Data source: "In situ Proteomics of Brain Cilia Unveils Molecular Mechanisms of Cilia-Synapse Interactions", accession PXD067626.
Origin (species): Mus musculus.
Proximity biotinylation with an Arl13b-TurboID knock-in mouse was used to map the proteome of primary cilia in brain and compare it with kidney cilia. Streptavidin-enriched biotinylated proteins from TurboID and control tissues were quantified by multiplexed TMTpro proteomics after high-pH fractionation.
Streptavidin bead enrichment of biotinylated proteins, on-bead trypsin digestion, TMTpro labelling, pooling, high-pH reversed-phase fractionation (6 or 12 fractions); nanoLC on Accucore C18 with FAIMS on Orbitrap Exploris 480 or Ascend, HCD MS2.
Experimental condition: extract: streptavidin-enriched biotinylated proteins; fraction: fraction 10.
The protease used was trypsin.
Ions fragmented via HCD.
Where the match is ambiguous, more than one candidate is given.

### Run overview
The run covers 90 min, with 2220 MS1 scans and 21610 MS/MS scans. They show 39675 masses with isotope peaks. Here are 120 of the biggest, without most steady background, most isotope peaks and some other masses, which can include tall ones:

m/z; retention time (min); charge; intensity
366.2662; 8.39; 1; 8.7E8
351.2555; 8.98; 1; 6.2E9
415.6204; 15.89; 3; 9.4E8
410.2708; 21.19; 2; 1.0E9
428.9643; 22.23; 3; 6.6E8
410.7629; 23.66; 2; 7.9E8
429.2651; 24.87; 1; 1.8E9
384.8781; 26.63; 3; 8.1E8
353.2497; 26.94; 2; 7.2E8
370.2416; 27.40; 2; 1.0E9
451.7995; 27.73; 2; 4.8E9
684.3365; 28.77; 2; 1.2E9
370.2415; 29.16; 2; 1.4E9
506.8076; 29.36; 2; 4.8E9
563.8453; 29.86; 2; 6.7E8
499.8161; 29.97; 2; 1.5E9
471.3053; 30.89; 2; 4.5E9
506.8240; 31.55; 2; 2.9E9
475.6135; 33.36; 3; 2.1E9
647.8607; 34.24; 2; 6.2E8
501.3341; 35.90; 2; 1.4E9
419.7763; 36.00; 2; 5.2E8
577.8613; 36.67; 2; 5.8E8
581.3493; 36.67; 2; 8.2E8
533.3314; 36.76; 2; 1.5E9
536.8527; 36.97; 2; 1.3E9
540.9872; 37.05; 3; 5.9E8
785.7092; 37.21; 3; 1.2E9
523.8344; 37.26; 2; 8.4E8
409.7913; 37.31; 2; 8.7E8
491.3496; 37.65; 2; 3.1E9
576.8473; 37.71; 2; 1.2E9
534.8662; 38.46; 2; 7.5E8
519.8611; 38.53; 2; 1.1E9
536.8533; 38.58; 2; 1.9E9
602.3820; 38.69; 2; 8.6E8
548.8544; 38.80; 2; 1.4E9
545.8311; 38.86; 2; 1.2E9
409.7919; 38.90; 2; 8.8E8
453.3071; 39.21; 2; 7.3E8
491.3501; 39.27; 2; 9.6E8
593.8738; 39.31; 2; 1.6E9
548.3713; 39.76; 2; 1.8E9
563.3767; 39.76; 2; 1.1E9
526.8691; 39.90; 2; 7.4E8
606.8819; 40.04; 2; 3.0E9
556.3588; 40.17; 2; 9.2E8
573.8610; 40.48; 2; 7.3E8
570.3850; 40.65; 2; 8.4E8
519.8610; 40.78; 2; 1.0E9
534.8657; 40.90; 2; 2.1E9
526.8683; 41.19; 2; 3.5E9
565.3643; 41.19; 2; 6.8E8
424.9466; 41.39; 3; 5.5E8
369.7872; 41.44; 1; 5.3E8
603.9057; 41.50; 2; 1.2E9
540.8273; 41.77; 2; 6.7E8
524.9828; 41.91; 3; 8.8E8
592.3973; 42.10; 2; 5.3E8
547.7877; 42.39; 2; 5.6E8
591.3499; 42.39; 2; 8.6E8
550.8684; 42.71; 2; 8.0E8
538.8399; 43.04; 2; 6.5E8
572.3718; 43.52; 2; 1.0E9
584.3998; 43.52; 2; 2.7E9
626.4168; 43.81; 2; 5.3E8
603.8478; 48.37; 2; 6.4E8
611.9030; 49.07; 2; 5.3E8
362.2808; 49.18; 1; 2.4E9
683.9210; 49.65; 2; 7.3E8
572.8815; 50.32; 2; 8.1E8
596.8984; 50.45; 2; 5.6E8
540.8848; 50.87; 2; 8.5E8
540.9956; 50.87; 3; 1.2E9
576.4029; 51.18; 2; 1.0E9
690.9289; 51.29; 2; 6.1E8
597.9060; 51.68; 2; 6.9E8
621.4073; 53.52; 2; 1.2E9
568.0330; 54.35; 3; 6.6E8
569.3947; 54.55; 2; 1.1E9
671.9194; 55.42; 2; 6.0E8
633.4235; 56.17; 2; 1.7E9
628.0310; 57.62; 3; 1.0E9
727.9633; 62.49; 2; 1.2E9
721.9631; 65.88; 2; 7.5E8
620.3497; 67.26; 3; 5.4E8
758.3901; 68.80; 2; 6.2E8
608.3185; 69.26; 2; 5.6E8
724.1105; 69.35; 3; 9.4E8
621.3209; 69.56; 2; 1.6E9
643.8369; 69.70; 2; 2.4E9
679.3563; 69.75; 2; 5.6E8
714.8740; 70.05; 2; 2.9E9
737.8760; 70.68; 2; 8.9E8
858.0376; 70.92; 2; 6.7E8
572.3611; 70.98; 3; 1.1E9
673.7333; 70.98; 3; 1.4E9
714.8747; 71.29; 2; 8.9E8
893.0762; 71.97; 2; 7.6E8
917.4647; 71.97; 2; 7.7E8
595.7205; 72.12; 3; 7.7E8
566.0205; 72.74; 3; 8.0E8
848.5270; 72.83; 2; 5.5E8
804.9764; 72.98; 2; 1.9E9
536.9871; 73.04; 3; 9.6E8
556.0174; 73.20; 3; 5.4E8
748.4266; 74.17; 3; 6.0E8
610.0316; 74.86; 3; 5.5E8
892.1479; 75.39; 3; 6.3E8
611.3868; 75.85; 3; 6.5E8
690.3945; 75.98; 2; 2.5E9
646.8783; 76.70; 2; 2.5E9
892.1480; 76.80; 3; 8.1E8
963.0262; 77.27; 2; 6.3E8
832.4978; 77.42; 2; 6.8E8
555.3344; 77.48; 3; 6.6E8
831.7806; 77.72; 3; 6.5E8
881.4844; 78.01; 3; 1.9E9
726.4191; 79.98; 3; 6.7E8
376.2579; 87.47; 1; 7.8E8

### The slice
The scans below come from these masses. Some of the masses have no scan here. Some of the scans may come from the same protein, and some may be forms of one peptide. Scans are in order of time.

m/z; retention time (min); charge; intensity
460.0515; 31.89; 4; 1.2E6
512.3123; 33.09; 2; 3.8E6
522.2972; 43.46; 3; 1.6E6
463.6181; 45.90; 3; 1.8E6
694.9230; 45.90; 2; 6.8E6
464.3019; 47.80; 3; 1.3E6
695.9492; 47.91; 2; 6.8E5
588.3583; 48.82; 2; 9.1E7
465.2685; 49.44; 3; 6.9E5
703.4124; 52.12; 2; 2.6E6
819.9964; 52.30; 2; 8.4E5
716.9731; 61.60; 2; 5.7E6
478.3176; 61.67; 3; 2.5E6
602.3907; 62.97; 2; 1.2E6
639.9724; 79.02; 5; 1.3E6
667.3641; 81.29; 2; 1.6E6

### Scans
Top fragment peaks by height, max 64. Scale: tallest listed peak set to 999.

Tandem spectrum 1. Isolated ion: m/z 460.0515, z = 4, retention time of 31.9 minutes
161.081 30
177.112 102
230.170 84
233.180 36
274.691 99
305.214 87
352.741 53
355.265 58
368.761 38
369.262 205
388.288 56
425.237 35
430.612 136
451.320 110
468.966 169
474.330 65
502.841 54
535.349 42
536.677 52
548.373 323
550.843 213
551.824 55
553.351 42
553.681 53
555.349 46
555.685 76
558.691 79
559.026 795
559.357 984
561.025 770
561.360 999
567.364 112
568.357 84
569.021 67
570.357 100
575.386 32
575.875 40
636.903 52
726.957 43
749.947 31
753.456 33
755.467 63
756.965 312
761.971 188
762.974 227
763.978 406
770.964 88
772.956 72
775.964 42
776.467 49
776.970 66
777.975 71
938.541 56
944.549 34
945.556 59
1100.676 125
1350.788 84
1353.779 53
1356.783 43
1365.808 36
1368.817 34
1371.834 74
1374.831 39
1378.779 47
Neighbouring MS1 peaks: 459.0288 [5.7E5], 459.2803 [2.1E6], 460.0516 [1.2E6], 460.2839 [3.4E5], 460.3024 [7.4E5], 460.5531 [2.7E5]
Assignment: (tmtpro)-K(tmtpro)PLGERPK(tmtpro) [near certain]
Source protein: La-related protein 7 (Larp7, Q05CL8)
Identified fragments:
161.081 30 unassigned
177.112 102 unassigned
230.170 84 unassigned
233.180 36 unassigned
274.691 99 y2 2+
305.214 87 tag ion
352.741 53 y3 2+
355.265 58 unassigned
368.761 38 unassigned
369.262 205 b1 2+
388.288 56 unassigned
425.237 35 unassigned
430.612 136 b6 3+
451.320 110 y1
468.966 169 unassigned
474.330 65 b3 2+
502.841 54 b4 2+
535.349 42 unassigned
536.677 52 unassigned
548.373 323 y2
550.843 213 y7 2+
551.824 55 unassigned
553.351 42 unassigned
553.681 53 unassigned
555.349 46 unassigned
555.685 76 unassigned
558.691 79 unassigned
559.026 795 unassigned
559.357 984 unassigned
561.025 770 unassigned
561.360 999 unassigned
567.364 112 b5 2+
568.357 84 unassigned
569.021 67 unassigned
570.357 100 unassigned
575.386 32 unassigned
575.875 40 unassigned
636.903 52 b6-NH3 2+
726.957 43 unassigned
749.947 31 unassigned
753.456 33 unassigned
755.467 63 unassigned
756.965 312 unassigned
761.971 188 unassigned
762.974 227 unassigned
763.978 406 unassigned
770.964 88 unassigned
772.956 72 unassigned
775.964 42 unassigned
776.467 49 unassigned
776.970 66 unassigned
777.975 71 unassigned
938.541 56 unassigned
944.549 34 unassigned
945.556 59 unassigned
1100.676 125 y7
1350.788 84 unassigned
1353.779 53 unassigned
1356.783 43 unassigned
1365.808 36 unassigned
1368.817 34 unassigned
1371.834 74 unassigned
1374.831 39 unassigned
1378.779 47 unassigned

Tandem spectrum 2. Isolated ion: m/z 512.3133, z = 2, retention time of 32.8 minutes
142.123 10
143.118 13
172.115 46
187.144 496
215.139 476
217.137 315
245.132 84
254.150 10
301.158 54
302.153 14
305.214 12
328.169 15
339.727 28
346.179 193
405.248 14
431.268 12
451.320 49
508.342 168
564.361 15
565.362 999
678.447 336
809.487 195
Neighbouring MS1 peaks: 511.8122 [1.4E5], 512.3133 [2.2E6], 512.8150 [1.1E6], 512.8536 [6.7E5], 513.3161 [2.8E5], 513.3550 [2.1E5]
Assignment: TIMIGGK(tmtpro) [near certain]
Source protein: Glycogen phosphorylase, muscle form (Pygm, Q9WUB3)
Identified fragments:
142.123 10 unassigned
143.118 13 unassigned
172.115 46 unassigned
187.144 496 a2
215.139 476 b2
217.137 315 int(IM-CO)
245.132 84 int(IM)
254.150 10 unassigned
301.158 54 unassigned
302.153 14 int(MIG)
305.214 12 tag ion
328.169 15 b3-H2O
339.727 28 y4 2+
346.179 193 b3
405.248 14 y5 2+
431.268 12 unassigned
451.320 49 y1
508.342 168 y2
564.361 15 unassigned
565.362 999 y3
678.447 336 y4
809.487 195 y5

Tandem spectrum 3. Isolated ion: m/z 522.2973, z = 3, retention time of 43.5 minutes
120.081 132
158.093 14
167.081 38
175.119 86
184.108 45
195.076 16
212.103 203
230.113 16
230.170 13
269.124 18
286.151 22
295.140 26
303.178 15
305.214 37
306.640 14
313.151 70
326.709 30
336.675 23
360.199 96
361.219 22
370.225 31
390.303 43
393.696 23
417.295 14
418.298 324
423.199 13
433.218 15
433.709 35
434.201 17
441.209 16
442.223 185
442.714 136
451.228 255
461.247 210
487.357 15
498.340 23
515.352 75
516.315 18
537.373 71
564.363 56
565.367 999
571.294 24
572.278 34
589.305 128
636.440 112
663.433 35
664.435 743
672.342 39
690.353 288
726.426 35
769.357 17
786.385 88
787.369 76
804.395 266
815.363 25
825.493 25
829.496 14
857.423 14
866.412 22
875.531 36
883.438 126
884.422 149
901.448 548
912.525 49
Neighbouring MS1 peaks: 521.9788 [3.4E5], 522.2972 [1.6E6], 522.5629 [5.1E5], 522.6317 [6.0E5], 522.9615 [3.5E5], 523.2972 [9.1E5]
Assignment: (tmtpro)-LFVPNTQTGQR [near certain]
Source protein: Inositol polyphosphate 5-phosphatase OCRL (Ocrl, Q6NVF0)
Identified fragments:
120.081 132 Imm-F
158.093 14 y1-NH3
167.081 38 unassigned
175.119 86 y1
184.108 45 int(PN-CO)
195.076 16 unassigned
212.103 203 int(PN)
230.113 16 int(TQ)
230.170 13 unassigned
269.124 18 unassigned
286.151 22 y2-NH3
295.140 26 int(PNT-H2O)
303.178 15 y2
305.214 37 tag ion
306.640 14 unassigned
313.151 70 int(PNT)
326.709 30 unassigned
336.675 23 y6-H2O 2+
360.199 96 y3
361.219 22 unassigned
370.225 31 unassigned
390.303 43 a1
393.696 23 y7-H2O 2+
417.295 14 unassigned
418.298 324 b1
423.199 13 unassigned
433.218 15 unassigned
433.709 35 unassigned
434.201 17 unassigned
441.209 16 int(PNTQ)
442.223 185 y8-H2O 2+
442.714 136 y8-NH3 2+
451.228 255 y8 2+
461.247 210 y4
487.357 15 unassigned
498.340 23 unassigned
515.352 75 unassigned
516.315 18 unassigned
537.373 71 a2
564.363 56 unassigned
565.367 999 b2
571.294 24 y5-H2O
572.278 34 y5-NH3
589.305 128 y5
636.440 112 a3
663.433 35 unassigned
664.435 743 b3
672.342 39 y6-H2O
690.353 288 y6
726.426 35 unassigned
769.357 17 unassigned
786.385 88 y7-H2O
787.369 76 y7-NH3
804.395 266 y7
815.363 25 unassigned
825.493 25 unassigned
829.496 14 unassigned
857.423 14 unassigned
866.412 22 unassigned
875.531 36 b5
883.438 126 y8-H2O
884.422 149 y8-NH3
901.448 548 y8
912.525 49 unassigned

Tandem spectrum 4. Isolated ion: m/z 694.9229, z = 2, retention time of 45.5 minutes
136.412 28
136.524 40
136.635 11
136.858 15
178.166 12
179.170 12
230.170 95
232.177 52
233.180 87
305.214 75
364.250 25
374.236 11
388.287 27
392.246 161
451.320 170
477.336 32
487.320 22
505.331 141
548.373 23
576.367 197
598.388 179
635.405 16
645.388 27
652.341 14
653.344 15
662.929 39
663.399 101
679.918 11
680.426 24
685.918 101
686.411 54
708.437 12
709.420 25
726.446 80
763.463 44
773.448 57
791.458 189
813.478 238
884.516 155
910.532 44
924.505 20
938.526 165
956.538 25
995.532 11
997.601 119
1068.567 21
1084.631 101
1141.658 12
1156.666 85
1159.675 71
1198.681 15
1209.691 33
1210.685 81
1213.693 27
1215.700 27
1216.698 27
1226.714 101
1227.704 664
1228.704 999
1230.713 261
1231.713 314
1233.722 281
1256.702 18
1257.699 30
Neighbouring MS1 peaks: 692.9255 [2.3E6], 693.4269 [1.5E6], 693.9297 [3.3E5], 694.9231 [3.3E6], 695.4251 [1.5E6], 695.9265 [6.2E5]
Assignment: (tmtpro)-SLASQFK(tmtpro) [near certain]
Source protein: Developmentally-regulated GTP-binding protein 2 (Drg2, Q9QXB9)
Identified fragments:
136.412 28 unassigned
136.524 40 unassigned
136.635 11 unassigned
136.858 15 unassigned
178.166 12 unassigned
179.170 12 unassigned
230.170 95 unassigned
232.177 52 unassigned
233.180 87 unassigned
305.214 75 tag ion
364.250 25 a1
374.236 11 unassigned
388.287 27 unassigned
392.246 161 b1
451.320 170 y1
477.336 32 a2
487.320 22 b2-H2O
505.331 141 b2
548.373 23 a3
576.367 197 b3
598.388 179 y2
635.405 16 a4
645.388 27 b4-H2O
652.341 14 unassigned
653.344 15 unassigned
662.929 39 unassigned
663.399 101 b4
679.918 11 unassigned
680.426 24 unassigned
685.918 101 precursor-H2O 2+
686.411 54 precursor-NH3 2+
708.437 12 y3-H2O
709.420 25 y3-NH3
726.446 80 y3
763.463 44 a5
773.448 57 b5-H2O
791.458 189 b5
813.478 238 y4
884.516 155 y5
910.532 44 a6
924.505 20 unassigned
938.526 165 b6
956.538 25 unassigned
995.532 11 unassigned
997.601 119 y6
1068.567 21 unassigned
1084.631 101 unassigned
1141.658 12 unassigned
1156.666 85 unassigned
1159.675 71 unassigned
1198.681 15 unassigned
1209.691 33 unassigned
1210.685 81 unassigned
1213.693 27 unassigned
1215.700 27 unassigned
1216.698 27 unassigned
1226.714 101 unassigned
1227.704 664 unassigned
1228.704 999 unassigned
1230.713 261 unassigned
1231.713 314 unassigned
1233.722 281 unassigned
1256.702 18 unassigned
1257.699 30 unassigned

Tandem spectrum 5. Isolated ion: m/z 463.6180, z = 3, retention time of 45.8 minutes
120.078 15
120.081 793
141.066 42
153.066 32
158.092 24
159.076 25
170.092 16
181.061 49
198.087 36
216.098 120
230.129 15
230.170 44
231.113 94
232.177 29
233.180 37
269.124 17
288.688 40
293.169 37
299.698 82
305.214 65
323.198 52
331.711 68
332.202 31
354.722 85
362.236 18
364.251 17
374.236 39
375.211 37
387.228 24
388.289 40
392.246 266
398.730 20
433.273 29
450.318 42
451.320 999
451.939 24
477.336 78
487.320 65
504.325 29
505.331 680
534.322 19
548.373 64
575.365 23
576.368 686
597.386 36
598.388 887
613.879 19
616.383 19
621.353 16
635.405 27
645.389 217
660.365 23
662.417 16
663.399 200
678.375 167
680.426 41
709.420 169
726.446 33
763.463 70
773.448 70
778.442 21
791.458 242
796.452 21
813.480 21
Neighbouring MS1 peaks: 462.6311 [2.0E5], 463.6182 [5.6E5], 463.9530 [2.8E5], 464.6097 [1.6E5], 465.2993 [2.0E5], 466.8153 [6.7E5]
The same neutral mass as scan 4, at another charge and at about the same time. The peaks in common include that scan's b2, b3, b4, b5, y1, y2, y3 and y4.
Assignment: (tmtpro)-SLASQFK(tmtpro) [very likely]
Source protein: Developmentally-regulated GTP-binding protein 2 (Drg2, Q9QXB9)
Identified fragments:
120.078 15 unassigned
120.081 793 Imm-F
141.066 42 int(AS-H2O)
153.066 32 unassigned
158.092 24 unassigned
159.076 25 int(AS)
170.092 16 unassigned
181.061 49 unassigned
198.087 36 int(SQ-H2O)
216.098 120 int(SQ)
230.129 15 unassigned
230.170 44 unassigned
231.113 94 unassigned
232.177 29 unassigned
233.180 37 unassigned
269.124 17 unassigned
288.688 40 unassigned
293.169 37 unassigned
299.698 82 y2 2+
305.214 65 tag ion
323.198 52 unassigned
331.711 68 unassigned
332.202 31 unassigned
354.722 85 unassigned
362.236 18 unassigned
364.251 17 a1
374.236 39 unassigned
375.211 37 unassigned
387.228 24 unassigned
388.289 40 unassigned
392.246 266 b1
398.730 20 y4-NH3 2+
433.273 29 unassigned
450.318 42 unassigned
451.320 999 y1
451.939 24 unassigned
477.336 78 a2
487.320 65 b2-H2O
504.325 29 unassigned
505.331 680 b2
534.322 19 unassigned
548.373 64 a3
575.365 23 unassigned
576.368 686 b3
597.386 36 unassigned
598.388 887 y2
613.879 19 unassigned
616.383 19 unassigned
621.353 16 unassigned
635.405 27 a4
645.389 217 b4-H2O
660.365 23 unassigned
662.417 16 unassigned
663.399 200 b4
678.375 167 unassigned
680.426 41 unassigned
709.420 169 y3-NH3
726.446 33 y3
763.463 70 a5
773.448 70 b5-H2O
778.442 21 unassigned
791.458 242 b5
796.452 21 y4-NH3
813.480 21 y4

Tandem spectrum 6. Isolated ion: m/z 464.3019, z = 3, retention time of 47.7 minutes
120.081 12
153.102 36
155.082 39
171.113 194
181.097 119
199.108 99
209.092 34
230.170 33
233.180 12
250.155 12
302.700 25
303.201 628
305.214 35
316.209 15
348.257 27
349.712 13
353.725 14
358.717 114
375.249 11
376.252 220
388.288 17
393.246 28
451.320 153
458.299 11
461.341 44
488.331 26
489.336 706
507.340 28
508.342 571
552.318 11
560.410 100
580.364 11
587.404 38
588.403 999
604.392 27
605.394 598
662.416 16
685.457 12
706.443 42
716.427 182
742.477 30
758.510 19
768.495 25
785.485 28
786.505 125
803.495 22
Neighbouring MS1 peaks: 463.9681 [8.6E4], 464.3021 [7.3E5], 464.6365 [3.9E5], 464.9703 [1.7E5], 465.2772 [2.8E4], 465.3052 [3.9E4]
Assignment: (tmtpro)-ALVPTPGK(tmtpro) [near certain]
Source protein: Nucleolin (Ncl, P09405)
Identified fragments:
120.081 12 unassigned
153.102 36 unassigned
155.082 39 int(PG)
171.113 194 int(PT-CO)
181.097 119 int(PT-H2O)
199.108 99 int(PT)
209.092 34 unassigned
230.170 33 unassigned
233.180 12 unassigned
250.155 12 unassigned
302.700 25 unassigned
303.201 628 y3 2+
305.214 35 tag ion
316.209 15 unassigned
348.257 27 a1
349.712 13 unassigned
353.725 14 y4 2+
358.717 114 unassigned
375.249 11 unassigned
376.252 220 b1
388.288 17 unassigned
393.246 28 y5-H2O 2+
451.320 153 y1
458.299 11 precursor-H2O 3+
461.341 44 a2
488.331 26 unassigned
489.336 706 b2
507.340 28 unassigned
508.342 571 y2
552.318 11 unassigned
560.410 100 a3
580.364 11 unassigned
587.404 38 unassigned
588.403 999 b3
604.392 27 unassigned
605.394 598 y3
662.416 16 unassigned
685.457 12 b4
706.443 42 y4
716.427 182 unassigned
742.477 30 unassigned
758.510 19 a5
768.495 25 b5-H2O
785.485 28 y5-H2O
786.505 125 b5
803.495 22 y5

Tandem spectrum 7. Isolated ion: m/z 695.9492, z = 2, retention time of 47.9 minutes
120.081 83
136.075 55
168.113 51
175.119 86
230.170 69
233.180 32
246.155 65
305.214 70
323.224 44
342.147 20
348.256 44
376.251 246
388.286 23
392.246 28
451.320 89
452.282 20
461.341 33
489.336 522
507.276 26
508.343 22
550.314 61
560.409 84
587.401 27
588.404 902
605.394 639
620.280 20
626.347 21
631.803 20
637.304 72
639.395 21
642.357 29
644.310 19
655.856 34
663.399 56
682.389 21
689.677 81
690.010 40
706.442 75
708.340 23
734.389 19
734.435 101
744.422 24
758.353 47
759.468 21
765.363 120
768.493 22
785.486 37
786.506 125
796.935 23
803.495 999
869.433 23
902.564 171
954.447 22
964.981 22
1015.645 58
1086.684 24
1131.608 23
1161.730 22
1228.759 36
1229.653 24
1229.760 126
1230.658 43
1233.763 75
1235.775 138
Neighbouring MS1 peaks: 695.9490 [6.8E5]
The same neutral mass as scan 6, at another charge and at about the same time. Shared peaks include that scan's b2, b3, b5, y1, y2, y3, y4 and y5.
Assignment: (tmtpro)-ALVPTPGK(tmtpro) [near certain]
Source protein: Nucleolin (Ncl, P09405)
Identified fragments:
120.081 83 unassigned
136.075 55 unassigned
168.113 51 unassigned
175.119 86 unassigned
230.170 69 unassigned
233.180 32 unassigned
246.155 65 unassigned
305.214 70 tag ion
323.224 44 unassigned
342.147 20 unassigned
348.256 44 a1
376.251 246 b1
388.286 23 unassigned
392.246 28 unassigned
451.320 89 y1
452.282 20 unassigned
461.341 33 a2
489.336 522 b2
507.276 26 unassigned
508.343 22 y2
550.314 61 unassigned
560.409 84 a3
587.401 27 unassigned
588.404 902 b3
605.394 639 y3
620.280 20 unassigned
626.347 21 unassigned
631.803 20 unassigned
637.304 72 unassigned
639.395 21 unassigned
642.357 29 unassigned
644.310 19 unassigned
655.856 34 unassigned
663.399 56 unassigned
682.389 21 unassigned
689.677 81 unassigned
690.010 40 unassigned
706.442 75 y4
708.340 23 unassigned
734.389 19 unassigned
734.435 101 unassigned
744.422 24 unassigned
758.353 47 unassigned
759.468 21 unassigned
765.363 120 unassigned
768.493 22 b5-H2O
785.486 37 y5-H2O
786.506 125 b5
796.935 23 unassigned
803.495 999 y5
869.433 23 unassigned
902.564 171 y6
954.447 22 unassigned
964.981 22 unassigned
1015.645 58 y7
1086.684 24 unassigned
1131.608 23 unassigned
1161.730 22 unassigned
1228.759 36 unassigned
1229.653 24 unassigned
1229.760 126 unassigned
1230.658 43 unassigned
1233.763 75 unassigned
1235.775 138 unassigned

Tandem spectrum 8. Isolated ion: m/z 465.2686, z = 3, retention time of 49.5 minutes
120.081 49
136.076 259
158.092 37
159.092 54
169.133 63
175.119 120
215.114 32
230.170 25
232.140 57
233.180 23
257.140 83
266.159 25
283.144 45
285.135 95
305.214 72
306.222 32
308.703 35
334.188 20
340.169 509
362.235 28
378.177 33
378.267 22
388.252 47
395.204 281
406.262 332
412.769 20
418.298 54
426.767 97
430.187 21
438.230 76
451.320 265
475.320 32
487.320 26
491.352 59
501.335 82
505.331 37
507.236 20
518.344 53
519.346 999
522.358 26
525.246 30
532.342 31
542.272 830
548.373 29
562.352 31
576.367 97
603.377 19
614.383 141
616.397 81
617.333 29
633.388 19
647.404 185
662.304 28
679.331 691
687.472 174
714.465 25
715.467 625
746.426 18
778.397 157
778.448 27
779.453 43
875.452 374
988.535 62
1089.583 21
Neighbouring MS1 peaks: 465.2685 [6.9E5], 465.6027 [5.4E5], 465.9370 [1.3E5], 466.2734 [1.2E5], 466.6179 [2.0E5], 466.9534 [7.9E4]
Assignment: (tmtpro)-TLPVHFYGR [near certain]
Source protein: Glycogen phosphorylase, muscle form (Pygm, Q9WUB3)
Identified fragments:
120.081 49 Imm-F
136.076 259 Imm-Y
158.092 37 y1-NH3
159.092 54 unassigned
169.133 63 unassigned
175.119 120 y1
215.114 32 y2-NH3
230.170 25 unassigned
232.140 57 y2
233.180 23 unassigned
257.140 83 int(HF-CO)
266.159 25 unassigned
283.144 45 unassigned
285.135 95 int(HF)
305.214 72 tag ion
306.222 32 unassigned
308.703 35 unassigned
334.188 20 int(PVH)
340.169 509 y5 2+
362.235 28 unassigned
378.177 33 y3-NH3
378.267 22 a1
388.252 47 unassigned
395.204 281 y3
406.262 332 b1
412.769 20 unassigned
418.298 54 unassigned
426.767 97 b5 2+
430.187 21 unassigned
438.230 76 y7 2+
451.320 265 unassigned
475.320 32 unassigned
487.320 26 unassigned
491.352 59 a2
501.335 82 b2-H2O
505.331 37 unassigned
507.236 20 unassigned
518.344 53 unassigned
519.346 999 b2
522.358 26 unassigned
525.246 30 y4-NH3
532.342 31 unassigned
542.272 830 y4
548.373 29 unassigned
562.352 31 unassigned
576.367 97 unassigned
603.377 19 unassigned
614.383 141 unassigned
616.397 81 b3
617.333 29 unassigned
633.388 19 unassigned
647.404 185 unassigned
662.304 28 y5-NH3
679.331 691 y5
687.472 174 a4
714.465 25 unassigned
715.467 625 b4
746.426 18 unassigned
778.397 157 y6
778.448 27 unassigned
779.453 43 unassigned
875.452 374 y7
988.535 62 y8
1089.583 21 unassigned

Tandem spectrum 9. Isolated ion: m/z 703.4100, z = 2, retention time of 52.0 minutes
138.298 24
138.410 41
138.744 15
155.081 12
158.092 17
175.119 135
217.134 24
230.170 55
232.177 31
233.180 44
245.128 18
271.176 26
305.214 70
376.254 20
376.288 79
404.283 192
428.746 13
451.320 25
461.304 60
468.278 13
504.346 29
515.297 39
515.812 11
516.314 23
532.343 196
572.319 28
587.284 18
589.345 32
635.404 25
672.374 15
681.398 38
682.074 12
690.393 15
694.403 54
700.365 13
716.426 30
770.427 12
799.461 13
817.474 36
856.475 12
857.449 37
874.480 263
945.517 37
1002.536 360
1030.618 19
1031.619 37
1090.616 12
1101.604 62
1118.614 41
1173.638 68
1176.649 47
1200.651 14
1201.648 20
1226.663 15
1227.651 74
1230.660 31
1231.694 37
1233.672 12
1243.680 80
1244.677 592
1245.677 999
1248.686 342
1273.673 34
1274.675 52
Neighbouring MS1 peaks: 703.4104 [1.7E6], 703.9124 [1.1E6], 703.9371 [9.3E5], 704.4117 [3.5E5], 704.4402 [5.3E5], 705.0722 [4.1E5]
Assignment: (tmtpro)-VGAPSTGPFLR [near certain]
Source protein: Protein KIBRA (Wwc1, Q5SXA9)
Identified fragments:
138.298 24 unassigned
138.410 41 unassigned
138.744 15 unassigned
155.081 12 unassigned
158.092 17 y1-NH3
175.119 135 y1
217.134 24 unassigned
230.170 55 unassigned
232.177 31 unassigned
233.180 44 unassigned
245.128 18 unassigned
271.176 26 y2-NH3
305.214 70 tag ion
376.254 20 unassigned
376.288 79 a1
404.283 192 b1
428.746 13 unassigned
451.320 25 unassigned
461.304 60 b2
468.278 13 unassigned
504.346 29 a3
515.297 39 y4-NH3
515.812 11 unassigned
516.314 23 unassigned
532.343 196 b3
572.319 28 y5-NH3
587.284 18 int(PSTGPF)
589.345 32 y5
635.404 25 unassigned
672.374 15 unassigned
681.398 38 unassigned
682.074 12 unassigned
690.393 15 y6
694.403 54 precursor-H2O 2+
700.365 13 unassigned
716.426 30 b5
770.427 12 unassigned
799.461 13 b6-H2O
817.474 36 b6
856.475 12 unassigned
857.449 37 y8-NH3
874.480 263 unassigned
945.517 37 y9
1002.536 360 y10
1030.618 19 unassigned
1031.619 37 unassigned
1090.616 12 a9
1101.604 62 unassigned
1118.614 41 b9
1173.638 68 unassigned
1176.649 47 unassigned
1200.651 14 unassigned
1201.648 20 unassigned
1226.663 15 unassigned
1227.651 74 unassigned
1230.660 31 unassigned
1231.694 37 b10
1233.672 12 unassigned
1243.680 80 unassigned
1244.677 592 unassigned
1245.677 999 unassigned
1248.686 342 unassigned
1273.673 34 unassigned
1274.675 52 unassigned

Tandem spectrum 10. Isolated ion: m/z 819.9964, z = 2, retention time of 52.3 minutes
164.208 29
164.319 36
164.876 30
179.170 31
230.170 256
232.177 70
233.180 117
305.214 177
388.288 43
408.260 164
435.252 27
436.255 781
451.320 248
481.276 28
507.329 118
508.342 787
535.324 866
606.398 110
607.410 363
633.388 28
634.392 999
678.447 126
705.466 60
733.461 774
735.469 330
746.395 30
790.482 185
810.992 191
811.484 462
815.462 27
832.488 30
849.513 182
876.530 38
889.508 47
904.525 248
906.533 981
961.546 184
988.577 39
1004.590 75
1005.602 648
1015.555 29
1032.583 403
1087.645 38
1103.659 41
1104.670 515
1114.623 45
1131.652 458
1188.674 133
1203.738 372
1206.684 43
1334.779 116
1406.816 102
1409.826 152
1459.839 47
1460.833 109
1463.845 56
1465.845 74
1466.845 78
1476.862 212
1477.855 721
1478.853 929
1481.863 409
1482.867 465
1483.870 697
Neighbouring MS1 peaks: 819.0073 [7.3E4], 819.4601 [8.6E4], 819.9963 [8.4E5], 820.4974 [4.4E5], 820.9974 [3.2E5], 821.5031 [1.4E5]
Assignment: (tmtpro)-MVVVGNGAVGK(tmtpro) [near certain]
Source protein: Ras-related protein Rab-23 (Rab23, Q9D4I9)
Identified fragments:
164.208 29 unassigned
164.319 36 unassigned
164.876 30 unassigned
179.170 31 unassigned
230.170 256 unassigned
232.177 70 unassigned
233.180 117 unassigned
305.214 177 tag ion
388.288 43 unassigned
408.260 164 a1
435.252 27 unassigned
436.255 781 b1
451.320 248 y1
481.276 28 unassigned
507.329 118 a2
508.342 787 y2
535.324 866 b2
606.398 110 a3
607.410 363 y3
633.388 28 unassigned
634.392 999 b3
678.447 126 y4
705.466 60 a4
733.461 774 b4
735.469 330 y5
746.395 30 unassigned
790.482 185 b5
810.992 191 precursor-H2O 2+
811.484 462 precursor-NH3 2+
815.462 27 unassigned
832.488 30 y6-NH3
849.513 182 y6
876.530 38 a6
889.508 47 y7-NH3
904.525 248 b6
906.533 981 y7
961.546 184 b7
988.577 39 y8-NH3
1004.590 75 a8
1005.602 648 y8
1015.555 29 b8-NH3
1032.583 403 b8
1087.645 38 y9-NH3
1103.659 41 a9
1104.670 515 y9
1114.623 45 b9-NH3
1131.652 458 b9
1188.674 133 b10
1203.738 372 y10
1206.684 43 unassigned
1334.779 116 unassigned
1406.816 102 unassigned
1409.826 152 unassigned
1459.839 47 unassigned
1460.833 109 unassigned
1463.845 56 unassigned
1465.845 74 unassigned
1466.845 78 unassigned
1476.862 212 unassigned
1477.855 721 unassigned
1478.853 929 unassigned
1481.863 409 unassigned
1482.867 465 unassigned
1483.870 697 unassigned

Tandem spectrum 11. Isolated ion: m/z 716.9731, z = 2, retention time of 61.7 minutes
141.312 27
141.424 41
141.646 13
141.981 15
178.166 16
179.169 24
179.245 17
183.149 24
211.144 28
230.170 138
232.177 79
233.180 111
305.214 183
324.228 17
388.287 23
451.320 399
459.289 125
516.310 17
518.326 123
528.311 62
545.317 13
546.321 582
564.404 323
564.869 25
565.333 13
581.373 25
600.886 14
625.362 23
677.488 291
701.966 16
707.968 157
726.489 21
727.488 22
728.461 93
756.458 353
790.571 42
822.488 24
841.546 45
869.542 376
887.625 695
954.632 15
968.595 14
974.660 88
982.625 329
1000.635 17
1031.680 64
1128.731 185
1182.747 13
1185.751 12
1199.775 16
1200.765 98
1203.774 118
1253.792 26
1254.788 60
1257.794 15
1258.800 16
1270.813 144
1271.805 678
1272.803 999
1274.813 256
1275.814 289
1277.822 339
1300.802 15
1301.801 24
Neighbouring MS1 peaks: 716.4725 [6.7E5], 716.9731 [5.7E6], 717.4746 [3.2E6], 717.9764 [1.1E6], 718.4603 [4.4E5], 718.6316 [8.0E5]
Assignment: (tmtpro)-PGSPIILK(tmtpro) [near certain]
Source protein: Plexin-A2 (Plxna2, P70207)
Identified fragments:
141.312 27 unassigned
141.424 41 unassigned
141.646 13 unassigned
141.981 15 unassigned
178.166 16 unassigned
179.169 24 unassigned
179.245 17 unassigned
183.149 24 int(PI-CO)
211.144 28 int(PI)
230.170 138 unassigned
232.177 79 unassigned
233.180 111 unassigned
305.214 183 tag ion
324.228 17 int(PII)
388.287 23 unassigned
451.320 399 y1
459.289 125 b2
516.310 17 unassigned
518.326 123 a3
528.311 62 b3-H2O
545.317 13 unassigned
546.321 582 b3
564.404 323 y2
564.869 25 unassigned
565.333 13 unassigned
581.373 25 unassigned
600.886 14 unassigned
625.362 23 b4-H2O
677.488 291 y3
701.966 16 unassigned
707.968 157 precursor-H2O 2+
726.489 21 unassigned
727.488 22 unassigned
728.461 93 a5
756.458 353 b5
790.571 42 y4
822.488 24 unassigned
841.546 45 a6
869.542 376 b6
887.625 695 y5
954.632 15 a7
968.595 14 unassigned
974.660 88 y6
982.625 329 b7
1000.635 17 unassigned
1031.680 64 y7
1128.731 185 unassigned
1182.747 13 unassigned
1185.751 12 unassigned
1199.775 16 unassigned
1200.765 98 unassigned
1203.774 118 unassigned
1253.792 26 unassigned
1254.788 60 unassigned
1257.794 15 unassigned
1258.800 16 unassigned
1270.813 144 unassigned
1271.805 678 unassigned
1272.803 999 unassigned
1274.813 256 unassigned
1275.814 289 unassigned
1277.822 339 unassigned
1300.802 15 unassigned
1301.801 24 unassigned

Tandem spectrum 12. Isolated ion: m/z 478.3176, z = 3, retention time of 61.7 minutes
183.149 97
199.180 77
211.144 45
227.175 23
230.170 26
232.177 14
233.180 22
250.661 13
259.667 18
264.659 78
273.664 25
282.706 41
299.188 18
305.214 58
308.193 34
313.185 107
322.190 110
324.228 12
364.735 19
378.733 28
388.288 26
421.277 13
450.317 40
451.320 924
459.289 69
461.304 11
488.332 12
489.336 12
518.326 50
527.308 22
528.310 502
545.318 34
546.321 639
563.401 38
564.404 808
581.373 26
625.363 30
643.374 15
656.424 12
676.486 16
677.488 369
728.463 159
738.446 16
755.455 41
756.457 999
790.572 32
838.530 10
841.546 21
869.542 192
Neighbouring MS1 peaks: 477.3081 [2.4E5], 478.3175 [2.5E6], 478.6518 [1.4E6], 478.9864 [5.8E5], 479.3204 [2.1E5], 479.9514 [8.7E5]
Same neutral mass as scan 11, in a different charge state and at about the same time. The peaks in common include scan 11's b2, b3, b5, b6, y1, y2, y3 and y4.
Assignment: (tmtpro)-PGSPIILK(tmtpro) [near certain]
Source protein: Plexin-A2 (Plxna2, P70207)
Identified fragments:
183.149 97 int(PI-CO)
199.180 77 int(II-CO)
211.144 45 int(PI)
227.175 23 int(II)
230.170 26 unassigned
232.177 14 unassigned
233.180 22 unassigned
250.661 13 unassigned
259.667 18 unassigned
264.659 78 unassigned
273.664 25 unassigned
282.706 41 y2 2+
299.188 18 unassigned
305.214 58 tag ion
308.193 34 unassigned
313.185 107 unassigned
322.190 110 unassigned
324.228 12 int(PII)
364.735 19 unassigned
378.733 28 unassigned
388.288 26 unassigned
421.277 13 unassigned
450.317 40 unassigned
451.320 924 y1
459.289 69 b2
461.304 11 unassigned
488.332 12 unassigned
489.336 12 unassigned
518.326 50 a3
527.308 22 unassigned
528.310 502 b3-H2O
545.318 34 unassigned
546.321 639 b3
563.401 38 unassigned
564.404 808 y2
581.373 26 unassigned
625.363 30 b4-H2O
643.374 15 b4
656.424 12 unassigned
676.486 16 unassigned
677.488 369 y3
728.463 159 a5
738.446 16 b5-H2O
755.455 41 unassigned
756.457 999 b5
790.572 32 y4
838.530 10 unassigned
841.546 21 a6
869.542 192 b6

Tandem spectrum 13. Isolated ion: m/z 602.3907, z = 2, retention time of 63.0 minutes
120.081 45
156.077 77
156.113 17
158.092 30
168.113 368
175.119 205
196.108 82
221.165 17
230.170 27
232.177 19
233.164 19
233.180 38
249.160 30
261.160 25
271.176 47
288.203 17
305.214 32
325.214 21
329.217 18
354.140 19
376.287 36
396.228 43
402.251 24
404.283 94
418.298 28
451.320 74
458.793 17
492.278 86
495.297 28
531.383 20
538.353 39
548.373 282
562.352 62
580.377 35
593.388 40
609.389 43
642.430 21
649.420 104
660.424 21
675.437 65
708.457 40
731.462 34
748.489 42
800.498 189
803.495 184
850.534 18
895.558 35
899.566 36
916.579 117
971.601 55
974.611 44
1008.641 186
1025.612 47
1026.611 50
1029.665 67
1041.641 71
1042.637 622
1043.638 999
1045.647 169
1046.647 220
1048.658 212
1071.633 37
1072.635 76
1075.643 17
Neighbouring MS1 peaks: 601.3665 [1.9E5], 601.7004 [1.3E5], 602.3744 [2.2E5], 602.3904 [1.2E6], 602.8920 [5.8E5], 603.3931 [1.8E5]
Assignment: (tmtpro)-VGTLQILR [near certain]
Source protein: Maestro heat-like repeat-containing protein family member 1 (Mroh1, E0CZ22)
Identified fragments:
120.081 45 unassigned
156.077 77 unassigned
156.113 17 unassigned
158.092 30 y1-NH3
168.113 368 unassigned
175.119 205 y1
196.108 82 unassigned
221.165 17 unassigned
230.170 27 unassigned
232.177 19 unassigned
233.164 19 unassigned
233.180 38 unassigned
249.160 30 unassigned
261.160 25 unassigned
271.176 47 y2-NH3
288.203 17 y2
305.214 32 tag ion
325.214 21 unassigned
329.217 18 unassigned
354.140 19 unassigned
376.287 36 a1
396.228 43 unassigned
402.251 24 unassigned
404.283 94 b1
418.298 28 unassigned
451.320 74 unassigned
458.793 17 unassigned
492.278 86 unassigned
495.297 28 unassigned
531.383 20 unassigned
538.353 39 unassigned
548.373 282 unassigned
562.352 62 b3
580.377 35 unassigned
593.388 40 precursor-H2O 2+
609.389 43 unassigned
642.430 21 y5
649.420 104 unassigned
660.424 21 unassigned
675.437 65 b4
708.457 40 unassigned
731.462 34 unassigned
748.489 42 unassigned
800.498 189 y7
803.495 184 b5
850.534 18 unassigned
895.558 35 unassigned
899.566 36 unassigned
916.579 117 b6
971.601 55 unassigned
974.611 44 unassigned
1008.641 186 unassigned
1025.612 47 unassigned
1026.611 50 unassigned
1029.665 67 b7
1041.641 71 unassigned
1042.637 622 unassigned
1043.638 999 unassigned
1045.647 169 unassigned
1046.647 220 unassigned
1048.658 212 unassigned
1071.633 37 unassigned
1072.635 76 unassigned
1075.643 17 unassigned

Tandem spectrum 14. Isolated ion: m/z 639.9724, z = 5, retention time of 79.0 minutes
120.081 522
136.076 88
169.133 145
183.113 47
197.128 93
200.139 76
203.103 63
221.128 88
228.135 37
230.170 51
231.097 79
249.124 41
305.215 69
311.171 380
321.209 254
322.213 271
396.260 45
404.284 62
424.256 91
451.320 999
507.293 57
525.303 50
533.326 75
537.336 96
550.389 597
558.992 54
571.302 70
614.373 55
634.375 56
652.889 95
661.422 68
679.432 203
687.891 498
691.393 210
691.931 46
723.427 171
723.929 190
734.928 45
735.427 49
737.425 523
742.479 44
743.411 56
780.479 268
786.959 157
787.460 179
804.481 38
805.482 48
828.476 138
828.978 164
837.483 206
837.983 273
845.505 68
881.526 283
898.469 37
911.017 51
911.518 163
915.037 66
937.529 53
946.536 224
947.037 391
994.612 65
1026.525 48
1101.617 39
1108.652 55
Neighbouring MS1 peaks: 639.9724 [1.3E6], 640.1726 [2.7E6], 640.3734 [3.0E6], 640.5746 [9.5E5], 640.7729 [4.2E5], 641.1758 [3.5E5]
Assignment: (tmtpro)-VETGILRPGM(ox)VVTFAPVNITTEVK(tmtpro) [near certain]
Source protein: Elongation factor 1-alpha 2 (Eef1a2, P62631)
Identified fragments:
120.081 522 Imm-F
136.076 88 unassigned
169.133 145 int(PV-CO)
183.113 47 unassigned
197.128 93 int(PV)
200.139 76 int(NI-CO)
203.103 63 int(TT)
221.128 88 int(TF-CO)
228.135 37 int(NI)
230.170 51 unassigned
231.097 79 int(ET)
249.124 41 int(TF)
305.215 69 tag ion
311.171 380 int(PVN)
321.209 254 unassigned
322.213 271 unassigned
396.260 45 unassigned
404.284 62 b1
424.256 91 int(PVNI)
451.320 999 y1
507.293 57 unassigned
525.303 50 int(PVNIT)
533.326 75 b2
537.336 96 b7 2+
550.389 597 y2
558.992 54 unassigned
571.302 70 unassigned
614.373 55 b9 2+
634.375 56 b3
652.889 95 y9 2+
661.422 68 y3-H2O
679.432 203 y3
687.891 498 b10 2+
691.393 210 b4
691.931 46 unassigned
723.427 171 unassigned
723.929 190 unassigned
734.928 45 unassigned
735.427 49 unassigned
737.425 523 b11 2+
742.479 44 unassigned
743.411 56 unassigned
780.479 268 y4
786.959 157 b12 2+
787.460 179 b12 2+ 13C
804.481 38 b5
805.482 48 unassigned
828.476 138 b13-H2O 2+
828.978 164 b13-H2O 2+ 13C
837.483 206 b13 2+
837.983 273 b13 2+ 13C
845.505 68 unassigned
881.526 283 y5
898.469 37 unassigned
911.017 51 b14 2+
911.518 163 unassigned
915.037 66 unassigned
937.529 53 b15-H2O 2+
946.536 224 b15 2+
947.037 391 b15 2+ 13C
994.612 65 y6
1026.525 48 unassigned
1101.617 39 b18 2+
1108.652 55 y7

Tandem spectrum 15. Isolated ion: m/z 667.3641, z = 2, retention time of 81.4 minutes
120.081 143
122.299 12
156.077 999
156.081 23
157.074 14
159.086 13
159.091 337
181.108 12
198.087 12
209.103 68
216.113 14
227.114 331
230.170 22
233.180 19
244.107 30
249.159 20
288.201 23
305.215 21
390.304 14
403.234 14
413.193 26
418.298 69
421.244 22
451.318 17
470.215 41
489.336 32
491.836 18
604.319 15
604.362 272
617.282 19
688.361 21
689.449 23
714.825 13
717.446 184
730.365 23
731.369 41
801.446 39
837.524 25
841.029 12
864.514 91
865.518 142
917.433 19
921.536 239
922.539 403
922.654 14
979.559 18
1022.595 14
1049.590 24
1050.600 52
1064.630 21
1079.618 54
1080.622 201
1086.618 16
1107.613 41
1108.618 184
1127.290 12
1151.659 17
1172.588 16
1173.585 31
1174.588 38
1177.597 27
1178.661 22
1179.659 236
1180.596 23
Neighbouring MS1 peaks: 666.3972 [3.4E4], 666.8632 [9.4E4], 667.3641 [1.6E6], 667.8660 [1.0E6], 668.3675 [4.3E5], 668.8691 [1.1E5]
Assignment: (tmtpro)-LADLFGWAH [near certain]
Source protein: Gamma-adducin (Add3, Q9QYB5)
Identified fragments:
120.081 143 Imm-F
122.299 12 unassigned
156.077 999 y1
156.081 23 unassigned
157.074 14 unassigned
159.086 13 unassigned
159.091 337 Imm-W
181.108 12 unassigned
198.087 12 unassigned
209.103 68 y2-H2O
216.113 14 int(GW-CO)
227.114 331 y2
230.170 22 unassigned
233.180 19 unassigned
244.107 30 int(GW)
249.159 20 unassigned
288.201 23 unassigned
305.215 21 tag ion
390.304 14 a1
403.234 14 unassigned
413.193 26 y3
418.298 69 b1
421.244 22 unassigned
451.318 17 unassigned
470.215 41 y4
489.336 32 b2
491.836 18 unassigned
604.319 15 unassigned
604.362 272 b3
617.282 19 y5
688.361 21 unassigned
689.449 23 a4
714.825 13 unassigned
717.446 184 b4
730.365 23 y6
731.369 41 unassigned
801.446 39 unassigned
837.524 25 unassigned
841.029 12 unassigned
864.514 91 b5
865.518 142 unassigned
917.433 19 unassigned
921.536 239 b6
922.539 403 unassigned
922.654 14 unassigned
979.559 18 unassigned
1022.595 14 unassigned
1049.590 24 unassigned
1050.600 52 unassigned
1064.630 21 unassigned
1079.618 54 a7
1080.622 201 unassigned
1086.618 16 unassigned
1107.613 41 b7
1108.618 184 unassigned
1127.290 12 unassigned
1151.659 17 unassigned
1172.588 16 unassigned
1173.585 31 unassigned
1174.588 38 unassigned
1177.597 27 unassigned
1178.661 22 b8
1179.659 236 unassigned
1180.596 23 unassigned

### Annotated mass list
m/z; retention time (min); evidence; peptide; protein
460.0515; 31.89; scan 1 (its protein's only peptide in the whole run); (tmtpro)-K(tmtpro)PLGERPK(tmtpro); Larp7 (rests on one peptide)
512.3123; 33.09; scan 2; TIMIGGK(tmtpro); Pygm
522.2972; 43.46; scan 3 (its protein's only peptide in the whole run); (tmtpro)-LFVPNTQTGQR; Ocrl (rests on one peptide)
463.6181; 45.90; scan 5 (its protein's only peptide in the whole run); (tmtpro)-SLASQFK(tmtpro); Drg2 (rests on one peptide)
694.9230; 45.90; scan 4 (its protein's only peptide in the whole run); (tmtpro)-SLASQFK(tmtpro); Drg2 (rests on one peptide)
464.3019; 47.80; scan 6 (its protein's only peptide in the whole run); (tmtpro)-ALVPTPGK(tmtpro); Ncl (rests on one peptide)
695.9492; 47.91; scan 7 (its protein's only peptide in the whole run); (tmtpro)-ALVPTPGK(tmtpro); Ncl (rests on one peptide)
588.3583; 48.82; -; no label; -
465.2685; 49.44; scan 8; (tmtpro)-TLPVHFYGR; Pygm
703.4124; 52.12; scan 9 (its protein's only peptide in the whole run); (tmtpro)-VGAPSTGPFLR; Wwc1 (rests on one peptide)
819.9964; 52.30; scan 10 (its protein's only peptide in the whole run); (tmtpro)-MVVVGNGAVGK(tmtpro); Rab23 (rests on one peptide)
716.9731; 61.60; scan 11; (tmtpro)-PGSPIILK(tmtpro); Plxna2
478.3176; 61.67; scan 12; (tmtpro)-PGSPIILK(tmtpro); Plxna2
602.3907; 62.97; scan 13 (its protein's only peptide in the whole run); (tmtpro)-VGTLQILR; Mroh1 (rests on one peptide)
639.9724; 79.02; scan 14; (tmtpro)-VETGILRPGM(ox)VVTFAPVNITTEVK(tmtpro); Eef1a2
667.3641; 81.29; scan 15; (tmtpro)-LADLFGWAH; Add3

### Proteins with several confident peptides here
- Scans 2 and 8: 2 peptides of Glycogen phosphorylase, muscle form (Pygm, Q9WUB3). These scans cover residues 198-206 and 603-609 of its 842 residues.